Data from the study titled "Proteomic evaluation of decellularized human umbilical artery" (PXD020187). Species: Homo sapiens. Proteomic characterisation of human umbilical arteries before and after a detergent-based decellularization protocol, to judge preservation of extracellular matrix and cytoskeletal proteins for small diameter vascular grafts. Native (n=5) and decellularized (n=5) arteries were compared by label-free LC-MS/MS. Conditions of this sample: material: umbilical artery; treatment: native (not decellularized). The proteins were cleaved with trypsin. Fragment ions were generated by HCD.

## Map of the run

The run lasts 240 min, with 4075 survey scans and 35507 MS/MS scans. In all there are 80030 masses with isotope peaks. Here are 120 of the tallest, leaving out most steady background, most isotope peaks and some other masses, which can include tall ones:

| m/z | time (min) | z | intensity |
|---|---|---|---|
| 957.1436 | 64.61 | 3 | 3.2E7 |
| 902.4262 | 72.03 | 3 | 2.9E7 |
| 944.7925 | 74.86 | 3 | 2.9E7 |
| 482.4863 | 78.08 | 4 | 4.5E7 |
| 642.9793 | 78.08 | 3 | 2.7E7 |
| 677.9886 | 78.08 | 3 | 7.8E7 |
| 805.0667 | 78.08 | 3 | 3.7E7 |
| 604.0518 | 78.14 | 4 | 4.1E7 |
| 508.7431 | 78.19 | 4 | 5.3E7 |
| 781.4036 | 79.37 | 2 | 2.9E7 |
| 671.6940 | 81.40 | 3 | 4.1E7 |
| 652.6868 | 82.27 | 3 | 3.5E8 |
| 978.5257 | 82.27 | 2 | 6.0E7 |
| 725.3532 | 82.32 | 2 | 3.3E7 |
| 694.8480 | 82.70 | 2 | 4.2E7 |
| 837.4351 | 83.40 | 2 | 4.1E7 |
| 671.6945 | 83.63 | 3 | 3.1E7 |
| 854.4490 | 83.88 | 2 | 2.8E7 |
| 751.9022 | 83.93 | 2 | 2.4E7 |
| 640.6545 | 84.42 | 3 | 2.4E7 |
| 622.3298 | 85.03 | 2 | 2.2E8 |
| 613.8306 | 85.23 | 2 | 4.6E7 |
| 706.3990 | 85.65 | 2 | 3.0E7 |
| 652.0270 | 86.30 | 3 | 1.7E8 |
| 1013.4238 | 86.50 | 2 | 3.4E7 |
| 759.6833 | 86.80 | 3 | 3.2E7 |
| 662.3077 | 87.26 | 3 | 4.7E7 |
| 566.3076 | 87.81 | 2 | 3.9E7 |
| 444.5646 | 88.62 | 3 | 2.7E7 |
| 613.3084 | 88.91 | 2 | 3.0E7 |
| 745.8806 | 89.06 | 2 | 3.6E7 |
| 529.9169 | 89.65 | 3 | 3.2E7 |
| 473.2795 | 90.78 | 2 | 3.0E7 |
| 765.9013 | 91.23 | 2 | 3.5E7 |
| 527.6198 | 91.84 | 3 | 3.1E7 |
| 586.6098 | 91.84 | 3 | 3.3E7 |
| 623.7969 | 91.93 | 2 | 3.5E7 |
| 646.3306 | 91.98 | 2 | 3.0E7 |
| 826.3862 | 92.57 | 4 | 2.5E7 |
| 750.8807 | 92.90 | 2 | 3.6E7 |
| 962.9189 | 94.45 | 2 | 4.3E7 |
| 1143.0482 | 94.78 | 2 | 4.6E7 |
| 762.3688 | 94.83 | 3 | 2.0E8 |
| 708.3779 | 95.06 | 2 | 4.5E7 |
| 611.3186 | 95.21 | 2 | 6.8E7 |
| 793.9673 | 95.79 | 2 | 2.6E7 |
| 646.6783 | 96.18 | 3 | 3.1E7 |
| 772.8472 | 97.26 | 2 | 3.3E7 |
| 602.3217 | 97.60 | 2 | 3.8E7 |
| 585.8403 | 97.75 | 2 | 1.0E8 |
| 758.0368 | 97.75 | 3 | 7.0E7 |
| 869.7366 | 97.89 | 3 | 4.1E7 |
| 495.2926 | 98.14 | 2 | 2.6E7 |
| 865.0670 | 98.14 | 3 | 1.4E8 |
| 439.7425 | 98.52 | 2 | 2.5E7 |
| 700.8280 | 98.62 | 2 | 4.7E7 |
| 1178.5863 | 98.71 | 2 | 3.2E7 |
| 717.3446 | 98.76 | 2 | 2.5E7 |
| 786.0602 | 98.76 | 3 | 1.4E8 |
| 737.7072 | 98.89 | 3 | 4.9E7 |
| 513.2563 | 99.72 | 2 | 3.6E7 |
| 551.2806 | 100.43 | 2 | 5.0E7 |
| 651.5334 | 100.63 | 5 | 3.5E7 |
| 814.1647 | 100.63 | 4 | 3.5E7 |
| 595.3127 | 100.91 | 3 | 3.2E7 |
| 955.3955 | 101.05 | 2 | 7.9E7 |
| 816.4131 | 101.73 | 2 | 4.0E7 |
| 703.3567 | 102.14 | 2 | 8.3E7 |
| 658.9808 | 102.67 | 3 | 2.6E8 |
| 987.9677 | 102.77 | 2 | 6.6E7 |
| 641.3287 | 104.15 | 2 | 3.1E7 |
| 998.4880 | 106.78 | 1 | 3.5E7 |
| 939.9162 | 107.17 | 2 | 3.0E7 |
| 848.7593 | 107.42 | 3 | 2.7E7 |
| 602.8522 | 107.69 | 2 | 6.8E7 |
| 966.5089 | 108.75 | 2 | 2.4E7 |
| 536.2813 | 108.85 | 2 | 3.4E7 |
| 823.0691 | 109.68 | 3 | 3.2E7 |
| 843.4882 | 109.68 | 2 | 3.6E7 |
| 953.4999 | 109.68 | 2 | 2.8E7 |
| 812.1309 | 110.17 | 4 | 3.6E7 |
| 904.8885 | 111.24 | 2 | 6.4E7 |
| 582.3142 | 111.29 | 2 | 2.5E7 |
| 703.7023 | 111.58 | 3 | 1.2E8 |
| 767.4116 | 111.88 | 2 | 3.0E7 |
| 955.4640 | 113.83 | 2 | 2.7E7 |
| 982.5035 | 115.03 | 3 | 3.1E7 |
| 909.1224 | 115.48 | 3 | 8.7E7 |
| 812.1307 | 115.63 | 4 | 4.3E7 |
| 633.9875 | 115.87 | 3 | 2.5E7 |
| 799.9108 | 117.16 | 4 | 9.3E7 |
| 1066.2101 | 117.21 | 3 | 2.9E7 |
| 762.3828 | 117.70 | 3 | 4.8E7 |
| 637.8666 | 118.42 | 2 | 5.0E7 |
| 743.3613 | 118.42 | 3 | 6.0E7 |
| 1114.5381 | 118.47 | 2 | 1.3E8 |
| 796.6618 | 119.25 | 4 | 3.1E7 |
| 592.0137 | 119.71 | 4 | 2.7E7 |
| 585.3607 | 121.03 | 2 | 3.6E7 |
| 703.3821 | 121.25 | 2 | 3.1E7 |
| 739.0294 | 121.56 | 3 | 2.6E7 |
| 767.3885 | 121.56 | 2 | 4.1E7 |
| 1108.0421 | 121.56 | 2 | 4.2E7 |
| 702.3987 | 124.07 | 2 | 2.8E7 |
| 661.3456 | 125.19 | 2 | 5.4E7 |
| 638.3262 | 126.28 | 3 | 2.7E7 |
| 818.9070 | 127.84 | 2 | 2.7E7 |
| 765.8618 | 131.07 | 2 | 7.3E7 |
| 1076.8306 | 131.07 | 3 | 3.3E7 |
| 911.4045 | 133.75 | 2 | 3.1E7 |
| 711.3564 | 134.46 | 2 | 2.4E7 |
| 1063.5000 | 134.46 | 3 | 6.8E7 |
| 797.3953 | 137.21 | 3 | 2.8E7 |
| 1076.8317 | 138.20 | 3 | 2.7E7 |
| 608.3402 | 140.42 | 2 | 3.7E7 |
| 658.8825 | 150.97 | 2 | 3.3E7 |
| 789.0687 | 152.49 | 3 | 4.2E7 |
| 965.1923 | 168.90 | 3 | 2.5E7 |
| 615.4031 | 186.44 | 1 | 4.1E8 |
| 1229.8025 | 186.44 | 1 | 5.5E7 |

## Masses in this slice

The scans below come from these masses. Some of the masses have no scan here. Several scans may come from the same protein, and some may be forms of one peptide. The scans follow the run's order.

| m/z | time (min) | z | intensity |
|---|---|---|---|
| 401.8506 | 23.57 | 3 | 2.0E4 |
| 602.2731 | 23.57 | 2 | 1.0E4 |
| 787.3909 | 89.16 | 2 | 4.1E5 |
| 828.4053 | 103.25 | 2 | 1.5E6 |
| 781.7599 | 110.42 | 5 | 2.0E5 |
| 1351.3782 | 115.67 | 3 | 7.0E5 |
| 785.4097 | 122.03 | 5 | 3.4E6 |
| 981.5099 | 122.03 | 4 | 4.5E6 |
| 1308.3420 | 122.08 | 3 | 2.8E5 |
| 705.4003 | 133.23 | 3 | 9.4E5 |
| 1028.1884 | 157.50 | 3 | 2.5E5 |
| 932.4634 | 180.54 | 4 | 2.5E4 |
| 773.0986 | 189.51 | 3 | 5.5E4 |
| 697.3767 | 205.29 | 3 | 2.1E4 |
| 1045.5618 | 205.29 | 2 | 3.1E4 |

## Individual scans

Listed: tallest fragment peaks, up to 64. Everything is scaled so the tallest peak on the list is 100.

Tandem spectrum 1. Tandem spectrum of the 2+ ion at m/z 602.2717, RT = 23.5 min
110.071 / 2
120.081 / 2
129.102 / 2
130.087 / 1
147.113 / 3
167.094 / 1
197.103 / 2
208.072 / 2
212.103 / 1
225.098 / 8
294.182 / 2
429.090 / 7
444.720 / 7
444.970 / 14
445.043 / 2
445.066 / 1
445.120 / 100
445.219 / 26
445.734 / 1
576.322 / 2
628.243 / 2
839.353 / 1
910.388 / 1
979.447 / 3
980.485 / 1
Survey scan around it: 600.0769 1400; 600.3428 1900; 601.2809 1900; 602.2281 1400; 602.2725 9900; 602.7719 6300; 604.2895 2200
Leading candidate: SHSDNSPNAFK, probability 0.90
From: Sorbin and SH3 domain-containing protein 2 (SORBS2, O94875)
Annotation:
147.113: y1 +K
294.182: y2 +F
576.322: y5 +PNA
979.447: y9
225.098: b2 +SH
628.243: b6
129.102: y1-H2O
130.087: y1-NH3
197.103: a2
110.071: imm. H
120.081: imm. F

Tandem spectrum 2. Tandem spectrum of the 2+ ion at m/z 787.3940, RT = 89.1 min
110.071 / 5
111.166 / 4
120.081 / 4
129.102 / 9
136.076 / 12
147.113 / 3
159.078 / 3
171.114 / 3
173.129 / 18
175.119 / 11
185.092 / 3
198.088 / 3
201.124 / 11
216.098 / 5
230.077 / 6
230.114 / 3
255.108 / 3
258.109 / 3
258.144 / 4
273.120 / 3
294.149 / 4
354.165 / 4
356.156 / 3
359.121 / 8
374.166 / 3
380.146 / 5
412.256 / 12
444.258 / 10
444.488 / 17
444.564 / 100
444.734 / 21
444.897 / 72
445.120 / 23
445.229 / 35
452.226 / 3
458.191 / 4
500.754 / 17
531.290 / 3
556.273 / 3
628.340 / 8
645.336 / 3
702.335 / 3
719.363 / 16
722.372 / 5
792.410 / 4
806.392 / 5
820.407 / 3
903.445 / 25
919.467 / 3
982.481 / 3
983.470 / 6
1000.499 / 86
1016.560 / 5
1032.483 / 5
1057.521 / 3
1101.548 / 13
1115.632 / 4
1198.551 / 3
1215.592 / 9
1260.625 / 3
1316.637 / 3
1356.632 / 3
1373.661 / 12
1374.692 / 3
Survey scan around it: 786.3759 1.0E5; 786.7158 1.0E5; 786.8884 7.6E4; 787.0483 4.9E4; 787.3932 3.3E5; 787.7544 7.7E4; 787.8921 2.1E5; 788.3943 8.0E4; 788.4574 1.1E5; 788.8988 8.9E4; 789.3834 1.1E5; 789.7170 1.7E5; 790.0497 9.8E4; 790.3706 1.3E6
Leading candidate: TVGTNTPPSPGFGWR, probability 0.99
From: Tensin-1 (TNS1, Q9HBL0)
Annotation:
175.119: y1 +R
719.363: y6
806.392: y7 +S
903.445: y8 +P
452.226: y8(2+)
1000.499: y9 +P
500.754: y9(2+)
1101.548: y10 +T
1215.592: y11 +N
1316.637: y12 +T
1373.661: y13 +G
201.124: b2 +TV
258.144: b3 +G
702.335: y6-NH3
982.481: y9-H2O
983.470: y9-NH3
1356.632: y13-NH3
556.273: b6-H2O
173.129: a2
255.108: internal GTN-H2O
273.120: internal GTN
374.166: internal GTNT
120.081: imm. F

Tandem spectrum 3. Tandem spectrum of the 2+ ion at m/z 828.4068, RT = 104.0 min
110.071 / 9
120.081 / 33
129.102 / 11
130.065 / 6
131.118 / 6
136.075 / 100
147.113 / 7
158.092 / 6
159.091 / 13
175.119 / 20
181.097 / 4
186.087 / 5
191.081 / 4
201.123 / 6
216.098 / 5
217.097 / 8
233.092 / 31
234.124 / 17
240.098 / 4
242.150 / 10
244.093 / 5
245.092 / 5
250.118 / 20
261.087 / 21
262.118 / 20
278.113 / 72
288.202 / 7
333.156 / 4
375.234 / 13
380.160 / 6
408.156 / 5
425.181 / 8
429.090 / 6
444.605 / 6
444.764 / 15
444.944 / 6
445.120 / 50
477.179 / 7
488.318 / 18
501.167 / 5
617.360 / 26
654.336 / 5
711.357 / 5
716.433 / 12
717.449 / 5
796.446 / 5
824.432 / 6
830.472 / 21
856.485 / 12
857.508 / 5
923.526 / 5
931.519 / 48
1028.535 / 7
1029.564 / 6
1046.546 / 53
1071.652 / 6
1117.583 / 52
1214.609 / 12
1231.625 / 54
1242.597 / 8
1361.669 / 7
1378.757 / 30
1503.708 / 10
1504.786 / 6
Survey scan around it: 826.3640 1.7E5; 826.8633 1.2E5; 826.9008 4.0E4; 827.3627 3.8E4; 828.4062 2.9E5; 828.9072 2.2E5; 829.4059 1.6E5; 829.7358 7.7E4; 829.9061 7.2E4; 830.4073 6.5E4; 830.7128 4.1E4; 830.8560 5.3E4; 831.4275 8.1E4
Leading candidate: YNFNADTNVELSLR, probability 0.99
From: Sorbin and SH3 domain-containing protein 2 (SORBS2, O94875)
Annotation:
175.119: y1 +R
288.202: y2 +L
375.234: y3 +S
488.318: y4 +L
617.360: y5 +E
716.433: y6 +V
830.472: y7 +N
931.519: y8 +T
1046.546: y9 +D
1117.583: y10 +A
1231.625: y11 +N
278.113: b2 +YN
425.181: b3 +F
158.092: y1-NH3
1028.535: y9-H2O
1214.609: y11-NH3
1361.669: y12-NH3
261.087: b2-NH3
408.156: b3-NH3
250.118: a2
186.087: internal NA
201.123: internal LS
216.098: internal TN
234.124: internal NF-CO
262.118: internal NF
333.156: internal FNA
120.081: imm. F
136.075: imm. Y

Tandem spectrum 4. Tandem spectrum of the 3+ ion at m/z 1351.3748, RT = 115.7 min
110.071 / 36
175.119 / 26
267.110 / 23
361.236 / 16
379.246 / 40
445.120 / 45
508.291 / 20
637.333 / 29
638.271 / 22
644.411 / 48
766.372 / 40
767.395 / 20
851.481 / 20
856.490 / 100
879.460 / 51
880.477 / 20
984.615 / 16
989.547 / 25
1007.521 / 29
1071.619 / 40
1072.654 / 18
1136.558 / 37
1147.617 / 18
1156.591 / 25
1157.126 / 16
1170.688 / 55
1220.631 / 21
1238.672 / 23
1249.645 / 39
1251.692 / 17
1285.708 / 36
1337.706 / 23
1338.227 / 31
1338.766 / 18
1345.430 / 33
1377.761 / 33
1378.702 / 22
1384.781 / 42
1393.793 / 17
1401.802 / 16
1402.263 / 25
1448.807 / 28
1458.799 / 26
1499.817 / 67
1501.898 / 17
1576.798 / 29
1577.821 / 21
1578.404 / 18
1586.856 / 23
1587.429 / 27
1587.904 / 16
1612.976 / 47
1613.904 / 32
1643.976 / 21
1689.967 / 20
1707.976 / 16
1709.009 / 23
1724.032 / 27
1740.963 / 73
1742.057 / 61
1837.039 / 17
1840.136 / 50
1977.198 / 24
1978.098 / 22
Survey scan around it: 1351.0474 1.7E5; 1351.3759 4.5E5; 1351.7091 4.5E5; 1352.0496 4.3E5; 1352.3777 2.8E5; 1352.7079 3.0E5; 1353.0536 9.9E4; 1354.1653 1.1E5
Leading candidate: KLHEEEIQELQAQIQEQHVQIDVDVSKPDLTAALR selected as M+1, probability 0.60; alternatively KLHEEEIQELQAQIQEQ[Deamidated]HVQIDVDVSKPDLTAALR, probability 0.10; alternatively KLHEEEIQELQAQIQ[Deamidated]EQHVQIDVDVSKPDLTAALR, probability 0.10
From: Vimentin (VIM, P08670), if the peptide is right
Annotation for the first candidate:
175.119: y1 +R
644.411: y6
856.490: y8 +PD
1071.619: y10 +SK
1170.688: y11 +V
1285.708: y12 +D
1384.781: y13 +V
1499.817: y14 +D
1740.963: y16 +QI
1337.706: y24(2+)
379.246: b3 +KLH
508.291: b4 +E
637.333: b5 +E
766.372: b6 +E
879.460: b7 +I
1007.521: b8 +Q
1136.558: b9 +E
1249.645: b10 +L
1576.798: b13 +QAQ
1577.821: y28-H2O(2+)
361.236: b3-H2O
267.110: internal HE
110.071: imm. H

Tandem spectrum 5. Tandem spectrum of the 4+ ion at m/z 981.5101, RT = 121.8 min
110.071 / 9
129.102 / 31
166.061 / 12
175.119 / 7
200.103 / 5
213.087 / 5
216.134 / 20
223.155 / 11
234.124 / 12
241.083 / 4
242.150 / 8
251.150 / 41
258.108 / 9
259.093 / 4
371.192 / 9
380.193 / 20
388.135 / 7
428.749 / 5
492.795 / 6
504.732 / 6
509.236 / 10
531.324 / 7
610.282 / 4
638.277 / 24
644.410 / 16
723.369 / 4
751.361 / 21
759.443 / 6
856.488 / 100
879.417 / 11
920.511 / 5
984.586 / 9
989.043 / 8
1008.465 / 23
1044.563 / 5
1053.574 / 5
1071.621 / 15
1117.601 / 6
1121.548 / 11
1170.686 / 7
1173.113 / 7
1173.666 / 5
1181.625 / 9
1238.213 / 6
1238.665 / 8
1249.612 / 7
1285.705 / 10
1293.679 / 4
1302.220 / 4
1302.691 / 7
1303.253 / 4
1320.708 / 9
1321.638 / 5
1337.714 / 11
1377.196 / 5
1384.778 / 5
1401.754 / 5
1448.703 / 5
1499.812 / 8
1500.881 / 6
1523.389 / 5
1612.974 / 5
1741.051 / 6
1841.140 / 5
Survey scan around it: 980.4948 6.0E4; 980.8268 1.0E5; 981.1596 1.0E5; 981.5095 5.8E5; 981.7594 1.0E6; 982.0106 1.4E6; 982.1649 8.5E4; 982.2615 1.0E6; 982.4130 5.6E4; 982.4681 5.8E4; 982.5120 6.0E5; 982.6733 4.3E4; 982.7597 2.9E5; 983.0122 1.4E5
Leading candidate: LHEEEIQELQAQIQEQHVQIDVDVSKPDLTAALR, probability 0.99
From: Vimentin (VIM, P08670)
Annotation:
175.119: y1 +R
531.324: y5
644.410: y6 +L
759.443: y7 +D
856.488: y8 +P
428.749: y8(2+)
984.586: y9 +K
492.795: y9(2+)
1071.621: y10 +S
1170.686: y11 +V
1285.705: y12 +D
1384.778: y13 +V
1499.812: y14 +D
920.511: y17(2+) +VQI
989.043: y18(2+) +H
1117.601: y20(2+) +EQ
1181.625: y21(2+) +Q
1337.714: y24(2+) +AQI
1401.754: y25(2+) +Q
251.150: b2 +LH
380.193: b3 +E
509.236: b4 +E
638.277: b5 +E
751.361: b6 +I
879.417: b7 +Q
1008.465: b8 +E
504.732: b8(2+)
1121.548: b9 +L
1249.612: b10 +Q
1448.703: b12 +AQ
1044.563: y19-NH3(2+)
1173.113: y21-NH3(2+)
1293.679: y23-NH3(2+)
223.155: a2
610.282: a5
723.369: a6
200.103: internal QA
213.087: internal PD
216.134: internal SK
241.083: internal EE-H2O
242.150: internal IQ
258.108: internal QE
259.093: internal EE
371.192: internal EIQ
388.135: internal EEE
110.071: imm. H

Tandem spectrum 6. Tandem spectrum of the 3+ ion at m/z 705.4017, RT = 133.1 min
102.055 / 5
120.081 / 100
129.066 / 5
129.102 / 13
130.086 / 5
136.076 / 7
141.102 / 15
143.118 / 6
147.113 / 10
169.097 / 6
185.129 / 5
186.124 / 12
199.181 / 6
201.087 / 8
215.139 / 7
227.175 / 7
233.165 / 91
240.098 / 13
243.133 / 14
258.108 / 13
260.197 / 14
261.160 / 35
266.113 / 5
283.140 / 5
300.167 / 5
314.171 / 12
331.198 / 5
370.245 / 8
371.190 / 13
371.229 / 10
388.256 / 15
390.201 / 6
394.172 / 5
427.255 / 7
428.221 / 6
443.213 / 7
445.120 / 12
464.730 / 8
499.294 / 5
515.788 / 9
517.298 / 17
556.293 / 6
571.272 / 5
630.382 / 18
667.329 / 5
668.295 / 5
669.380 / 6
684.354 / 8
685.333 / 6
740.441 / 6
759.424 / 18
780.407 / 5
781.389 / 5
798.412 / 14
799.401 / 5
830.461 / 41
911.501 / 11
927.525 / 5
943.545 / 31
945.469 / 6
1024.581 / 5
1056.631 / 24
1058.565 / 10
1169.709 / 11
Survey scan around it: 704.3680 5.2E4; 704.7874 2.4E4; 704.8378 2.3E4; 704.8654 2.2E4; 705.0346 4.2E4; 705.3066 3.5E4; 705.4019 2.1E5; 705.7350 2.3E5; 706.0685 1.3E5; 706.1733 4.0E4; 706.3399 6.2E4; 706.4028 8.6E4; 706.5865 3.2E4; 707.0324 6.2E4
Leading candidate: FLEQQNK[Carbamidomethyl]ILLAELEQLK, probability 0.70
From: Vimentin (VIM, P08670), if the peptide is right
Annotation:
147.113: y1 +K
260.197: y2 +L
388.256: y3 +Q
517.298: y4 +E
630.382: y5 +L
759.424: y6 +E
830.461: y7 +A
943.545: y8 +L
1056.631: y9 +L
1169.709: y10 +I
927.525: y15(2+)
261.160: b2 +FL
390.201: b3 +E
1058.565: b8
129.102: y1-H2O
130.086: y1-NH3
370.245: y3-H2O
371.229: y3-NH3
464.730: b7-NH3(2+)
669.380: b11-H2O(2+)
233.165: a2
185.129: internal LA
199.181: internal IL-CO
201.087: internal AE
215.139: internal LE-CO
227.175: internal IL
240.098: internal EQ-H2O
243.133: internal LE
258.108: internal EQ
300.167: internal NK[Carbamidomethyl]
314.171: internal LAE
371.190: internal LEQ
427.255: internal LLAE
443.213: internal AELE
102.055: imm. E
120.081: imm. F

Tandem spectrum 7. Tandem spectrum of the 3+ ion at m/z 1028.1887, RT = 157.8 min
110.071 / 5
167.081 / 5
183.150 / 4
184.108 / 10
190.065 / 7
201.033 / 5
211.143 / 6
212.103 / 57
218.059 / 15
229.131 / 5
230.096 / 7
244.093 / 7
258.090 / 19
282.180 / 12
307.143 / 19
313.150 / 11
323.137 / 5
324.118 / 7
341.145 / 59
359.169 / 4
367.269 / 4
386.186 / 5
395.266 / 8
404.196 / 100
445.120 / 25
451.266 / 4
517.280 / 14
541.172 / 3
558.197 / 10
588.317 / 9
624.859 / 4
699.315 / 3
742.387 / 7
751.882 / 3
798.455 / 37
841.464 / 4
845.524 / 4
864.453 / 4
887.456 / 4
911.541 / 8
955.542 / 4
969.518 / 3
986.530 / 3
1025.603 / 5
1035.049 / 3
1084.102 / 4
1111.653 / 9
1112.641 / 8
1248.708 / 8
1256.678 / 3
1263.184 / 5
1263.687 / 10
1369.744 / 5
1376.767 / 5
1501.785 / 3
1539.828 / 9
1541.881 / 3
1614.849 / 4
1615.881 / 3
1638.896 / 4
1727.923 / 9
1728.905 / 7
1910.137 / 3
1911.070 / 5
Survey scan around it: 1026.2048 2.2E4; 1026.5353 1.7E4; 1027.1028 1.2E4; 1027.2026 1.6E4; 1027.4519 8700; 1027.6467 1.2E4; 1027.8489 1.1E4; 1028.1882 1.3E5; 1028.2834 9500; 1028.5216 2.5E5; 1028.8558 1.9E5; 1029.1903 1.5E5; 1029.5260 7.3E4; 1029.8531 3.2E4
Leading candidate: GC[Carbamidomethyl]PNEPNFGSLSALVYQHSIIPLALPC[Carbamidomethyl]K, probability 0.99
From: Tensin-1 (TNS1, Q9HBL0)
Annotation:
307.143: y2 +C[Carbamidomethyl]K
404.196: y3 +P
517.280: y4 +L
588.317: y5 +A
798.455: y7 +PL
911.541: y8 +I
1111.653: y10 +SI
1248.708: y11 +H
624.859: y11(2+)
1376.767: y12 +Q
1539.828: y13 +Y
1638.896: y14 +V
1084.102: y20(2+)
1263.184: y23(2+) +PNF
218.059: b2 +GC[Carbamidomethyl]
558.197: b5 +PNE
386.186: y3-H2O
541.172: b5-NH3
190.065: a2
183.150: internal IP-CO
184.108: internal PN-CO
211.143: internal IP
212.103: internal PN
230.096: internal C[Carbamidomethyl]P-CO
244.093: internal NE
258.090: internal C[Carbamidomethyl]P
282.180: internal PLA
323.137: internal PNE-H2O
341.145: internal PNE
359.169: internal PNF
395.266: internal IPLA
451.266: internal HSII
110.071: imm. H
1263.687: y23(2+)+i

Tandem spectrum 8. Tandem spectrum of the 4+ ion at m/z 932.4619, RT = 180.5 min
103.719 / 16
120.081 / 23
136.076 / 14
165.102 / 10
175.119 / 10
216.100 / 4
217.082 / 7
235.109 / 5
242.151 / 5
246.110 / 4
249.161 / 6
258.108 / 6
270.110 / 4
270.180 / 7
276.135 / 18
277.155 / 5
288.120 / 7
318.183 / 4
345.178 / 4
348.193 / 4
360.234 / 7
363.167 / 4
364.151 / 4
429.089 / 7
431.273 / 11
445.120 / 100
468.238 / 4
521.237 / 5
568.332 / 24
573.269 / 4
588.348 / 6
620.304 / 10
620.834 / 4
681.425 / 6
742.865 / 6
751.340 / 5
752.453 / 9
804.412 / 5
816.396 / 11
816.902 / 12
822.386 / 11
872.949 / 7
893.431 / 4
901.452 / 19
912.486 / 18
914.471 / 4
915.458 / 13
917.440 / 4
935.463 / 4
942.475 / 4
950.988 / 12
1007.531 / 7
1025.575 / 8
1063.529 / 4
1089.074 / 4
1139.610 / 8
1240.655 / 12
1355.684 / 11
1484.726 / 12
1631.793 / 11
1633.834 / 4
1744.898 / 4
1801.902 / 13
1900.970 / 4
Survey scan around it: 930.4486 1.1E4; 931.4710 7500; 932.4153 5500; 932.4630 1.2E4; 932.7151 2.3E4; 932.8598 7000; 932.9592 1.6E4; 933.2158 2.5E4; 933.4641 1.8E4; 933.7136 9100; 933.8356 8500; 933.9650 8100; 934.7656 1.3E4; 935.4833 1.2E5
Leading candidate: FQSSAVMALQEASEAYLVGLFEDTNLC[Carbamidomethyl]AIHAK[Carbamidomethyl]R, probability 0.90
From: Histone H3.2 (H3C15, Q71DI3)
Annotation:
175.119: y1 +R
360.234: y2 +K[Carbamidomethyl]
431.273: y3 +A
568.332: y4 +H
681.425: y5 +I
752.453: y6 +A
912.486: y7 +C[Carbamidomethyl]
1025.575: y8 +L
1139.610: y9 +N
1240.655: y10 +T
620.834: y10(2+)
1355.684: y11 +D
1484.726: y12 +E
742.865: y12(2+)
1631.793: y13 +F
816.396: y13(2+)
1744.898: y14 +L
872.949: y14(2+)
1801.902: y15 +G
901.452: y15(2+)
1900.970: y16 +V
950.988: y16(2+)
1007.531: y17(2+) +L
1089.074: y18(2+) +Y
276.135: b2 +FQ
363.167: b3 +S
521.237: b5 +SA
620.304: b6 +V
751.340: b7 +M
822.386: b8 +A
935.463: b9 +L
1063.529: b10 +Q
942.475: y16-NH3(2+)
216.100: internal QS
217.082: internal SE
235.109: internal AY
242.151: internal LQ
246.110: internal SSA
249.161: internal YL-CO
258.108: internal QE
270.110: internal EAS-H2O
270.180: internal LVG
277.155: internal YL
288.120: internal EAS
318.183: internal GLF
345.178: internal SSAV
348.193: internal AYL
364.151: internal EAY
120.081: imm. F
136.076: imm. Y
816.902: y13(2+)+i

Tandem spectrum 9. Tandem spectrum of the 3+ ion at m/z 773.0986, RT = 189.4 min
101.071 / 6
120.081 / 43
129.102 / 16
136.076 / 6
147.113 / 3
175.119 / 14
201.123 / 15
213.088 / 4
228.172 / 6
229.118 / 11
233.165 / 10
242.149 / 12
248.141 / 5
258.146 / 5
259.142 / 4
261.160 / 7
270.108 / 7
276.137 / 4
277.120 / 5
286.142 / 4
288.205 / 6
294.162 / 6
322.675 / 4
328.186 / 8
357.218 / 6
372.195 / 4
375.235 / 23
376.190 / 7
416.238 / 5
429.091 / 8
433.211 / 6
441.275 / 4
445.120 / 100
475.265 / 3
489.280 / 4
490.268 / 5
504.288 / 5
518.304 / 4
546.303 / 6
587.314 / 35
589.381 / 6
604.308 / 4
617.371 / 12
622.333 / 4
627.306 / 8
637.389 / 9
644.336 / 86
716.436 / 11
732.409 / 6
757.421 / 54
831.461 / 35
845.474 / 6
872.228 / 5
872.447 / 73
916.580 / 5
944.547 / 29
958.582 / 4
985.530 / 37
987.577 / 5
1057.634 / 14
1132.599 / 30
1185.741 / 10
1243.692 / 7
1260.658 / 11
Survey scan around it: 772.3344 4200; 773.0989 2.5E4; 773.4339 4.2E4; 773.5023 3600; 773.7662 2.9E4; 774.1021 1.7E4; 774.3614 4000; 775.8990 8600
Leading candidate: VKEFIVDILQFLDIGPDVTR, probability 0.99
From: Matrilin-2 (MATN2, O00339)
Annotation:
175.119: y1 +R
375.235: y3 +VT
490.268: y4 +D
587.314: y5 +P
294.162: y5(2+)
644.336: y6 +G
322.675: y6(2+)
757.421: y7 +I
872.447: y8 +D
985.530: y9 +L
1132.599: y10 +F
1260.658: y11 +Q
228.172: b2 +VK
357.218: b3 +E
504.288: b4 +F
617.371: b5 +I
716.436: b6 +V
831.461: b7 +D
416.238: b7(2+)
944.547: b8 +I
1057.634: b9 +L
259.142: y2-NH3
627.306: y6-NH3
201.123: internal VT
213.088: internal PD
229.118: internal DI
233.165: internal FI-CO
242.149: internal LQ
248.141: internal QF-CO
258.146: internal KE
261.160: internal FI
270.108: internal GPD
276.137: internal QF
277.120: internal EF
286.142: internal DIG
328.186: internal IVD
376.190: internal FLD
441.275: internal IVDI
101.071: imm. Q
120.081: imm. F

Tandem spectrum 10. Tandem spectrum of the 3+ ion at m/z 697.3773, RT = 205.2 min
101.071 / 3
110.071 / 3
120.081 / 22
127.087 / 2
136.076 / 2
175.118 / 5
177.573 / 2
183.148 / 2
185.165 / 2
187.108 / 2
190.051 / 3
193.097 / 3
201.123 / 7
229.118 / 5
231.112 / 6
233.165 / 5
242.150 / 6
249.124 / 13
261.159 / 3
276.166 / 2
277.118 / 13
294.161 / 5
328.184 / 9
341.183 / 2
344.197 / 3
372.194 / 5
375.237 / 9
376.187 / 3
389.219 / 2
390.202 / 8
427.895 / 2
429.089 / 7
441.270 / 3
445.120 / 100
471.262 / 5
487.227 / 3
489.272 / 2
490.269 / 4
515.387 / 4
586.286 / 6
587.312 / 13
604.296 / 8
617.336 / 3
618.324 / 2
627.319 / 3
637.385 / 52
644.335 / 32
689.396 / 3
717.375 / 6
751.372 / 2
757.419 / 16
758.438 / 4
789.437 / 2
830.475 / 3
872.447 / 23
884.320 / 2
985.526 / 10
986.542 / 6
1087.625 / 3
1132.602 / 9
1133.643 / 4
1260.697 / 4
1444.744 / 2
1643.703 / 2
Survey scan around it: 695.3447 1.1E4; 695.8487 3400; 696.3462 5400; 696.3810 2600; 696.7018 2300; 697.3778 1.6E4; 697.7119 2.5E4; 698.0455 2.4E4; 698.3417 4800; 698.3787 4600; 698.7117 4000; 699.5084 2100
Against scan 9, the neutral mass is about 227.16 Da lighter. Shared peaks include scan 9's y4, y5, y5(2+), y6, y7, y8, y9 and y10. Moved by the same mass: scan 9's b4 to 277.118 (b2 here), b5 to 390.202 (b3 here), b6 to 489.272 (b4 here), b7 to 604.296 (b5 here), b8 to 717.375 (b6 here).
Leading candidate: EFIVDILQFLDIGPDVTR, probability 0.99
From: Matrilin-2 (MATN2, O00339)
Annotation:
175.118: y1 +R
276.166: y2 +T
375.237: y3 +V
490.269: y4 +D
587.312: y5 +P
294.161: y5(2+)
644.335: y6 +G
757.419: y7 +I
872.447: y8 +D
985.526: y9 +L
1132.602: y10 +F
277.118: b2 +EF
390.202: b3 +I
489.272: b4 +V
604.296: b5 +D
717.375: b6 +I
830.475: b7 +L
627.319: y6-NH3
372.194: b3-H2O
471.262: b4-H2O
586.286: b5-H2O
249.124: a2
201.123: internal VT
229.118: internal DI
233.165: internal FI-CO
242.150: internal LQ
261.159: internal FI
328.184: internal IVD
376.187: internal FLD
389.219: internal LQF
441.270: internal IVDI
101.071: imm. Q
120.081: imm. F

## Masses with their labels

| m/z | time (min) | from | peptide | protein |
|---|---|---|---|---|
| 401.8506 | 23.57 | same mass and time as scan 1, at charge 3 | SHSDNSPNAFK | SORBS2 |
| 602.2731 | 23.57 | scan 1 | SHSDNSPNAFK | SORBS2 |
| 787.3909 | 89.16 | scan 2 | TVGTNTPPSPGFGWR | TNS1 |
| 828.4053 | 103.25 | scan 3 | YNFNADTNVELSLR | SORBS2 |
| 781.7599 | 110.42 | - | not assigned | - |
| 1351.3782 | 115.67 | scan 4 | KLHEEEIQELQAQIQEQHVQIDVDVSKPDLTAALR selected as M+1 (uncertain) | VIM, if the peptide is right |
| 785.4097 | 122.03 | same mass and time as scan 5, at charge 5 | LHEEEIQELQAQIQEQHVQIDVDVSKPDLTAALR | VIM |
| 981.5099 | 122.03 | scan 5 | LHEEEIQELQAQIQEQHVQIDVDVSKPDLTAALR | VIM |
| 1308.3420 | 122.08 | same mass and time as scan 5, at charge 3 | LHEEEIQELQAQIQEQHVQIDVDVSKPDLTAALR | VIM |
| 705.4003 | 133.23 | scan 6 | FLEQQNK[Carbamidomethyl]ILLAELEQLK (uncertain) | VIM, if the peptide is right |
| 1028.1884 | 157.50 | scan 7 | GC[Carbamidomethyl]PNEPNFGSLSALVYQHSIIPLALPC[Carbamidomethyl]K | TNS1 |
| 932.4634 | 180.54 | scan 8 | FQSSAVMALQEASEAYLVGLFEDTNLC[Carbamidomethyl]AIHAK[Carbamidomethyl]R | H3C15 |
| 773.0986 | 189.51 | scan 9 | VKEFIVDILQFLDIGPDVTR | MATN2 |
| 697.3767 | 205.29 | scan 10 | EFIVDILQFLDIGPDVTR | MATN2 |
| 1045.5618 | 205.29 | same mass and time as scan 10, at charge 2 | EFIVDILQFLDIGPDVTR | MATN2 |

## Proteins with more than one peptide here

- Scans 1 and 3: 2 peptides of Sorbin and SH3 domain-containing protein 2 (SORBS2, O94875). These scans cover residues 152-162 and 947-960 of its 1100 residues.
- Scans 2 and 7: 2 peptides of Tensin-1 (TNS1, Q9HBL0). These scans cover residues 1288-1302 and 1644-1671 of its 1839 residues.
- Scans 9 and 10: 2 peptides of Matrilin-2 (MATN2, O00339). These scans cover residues 76-95 of its 956 residues.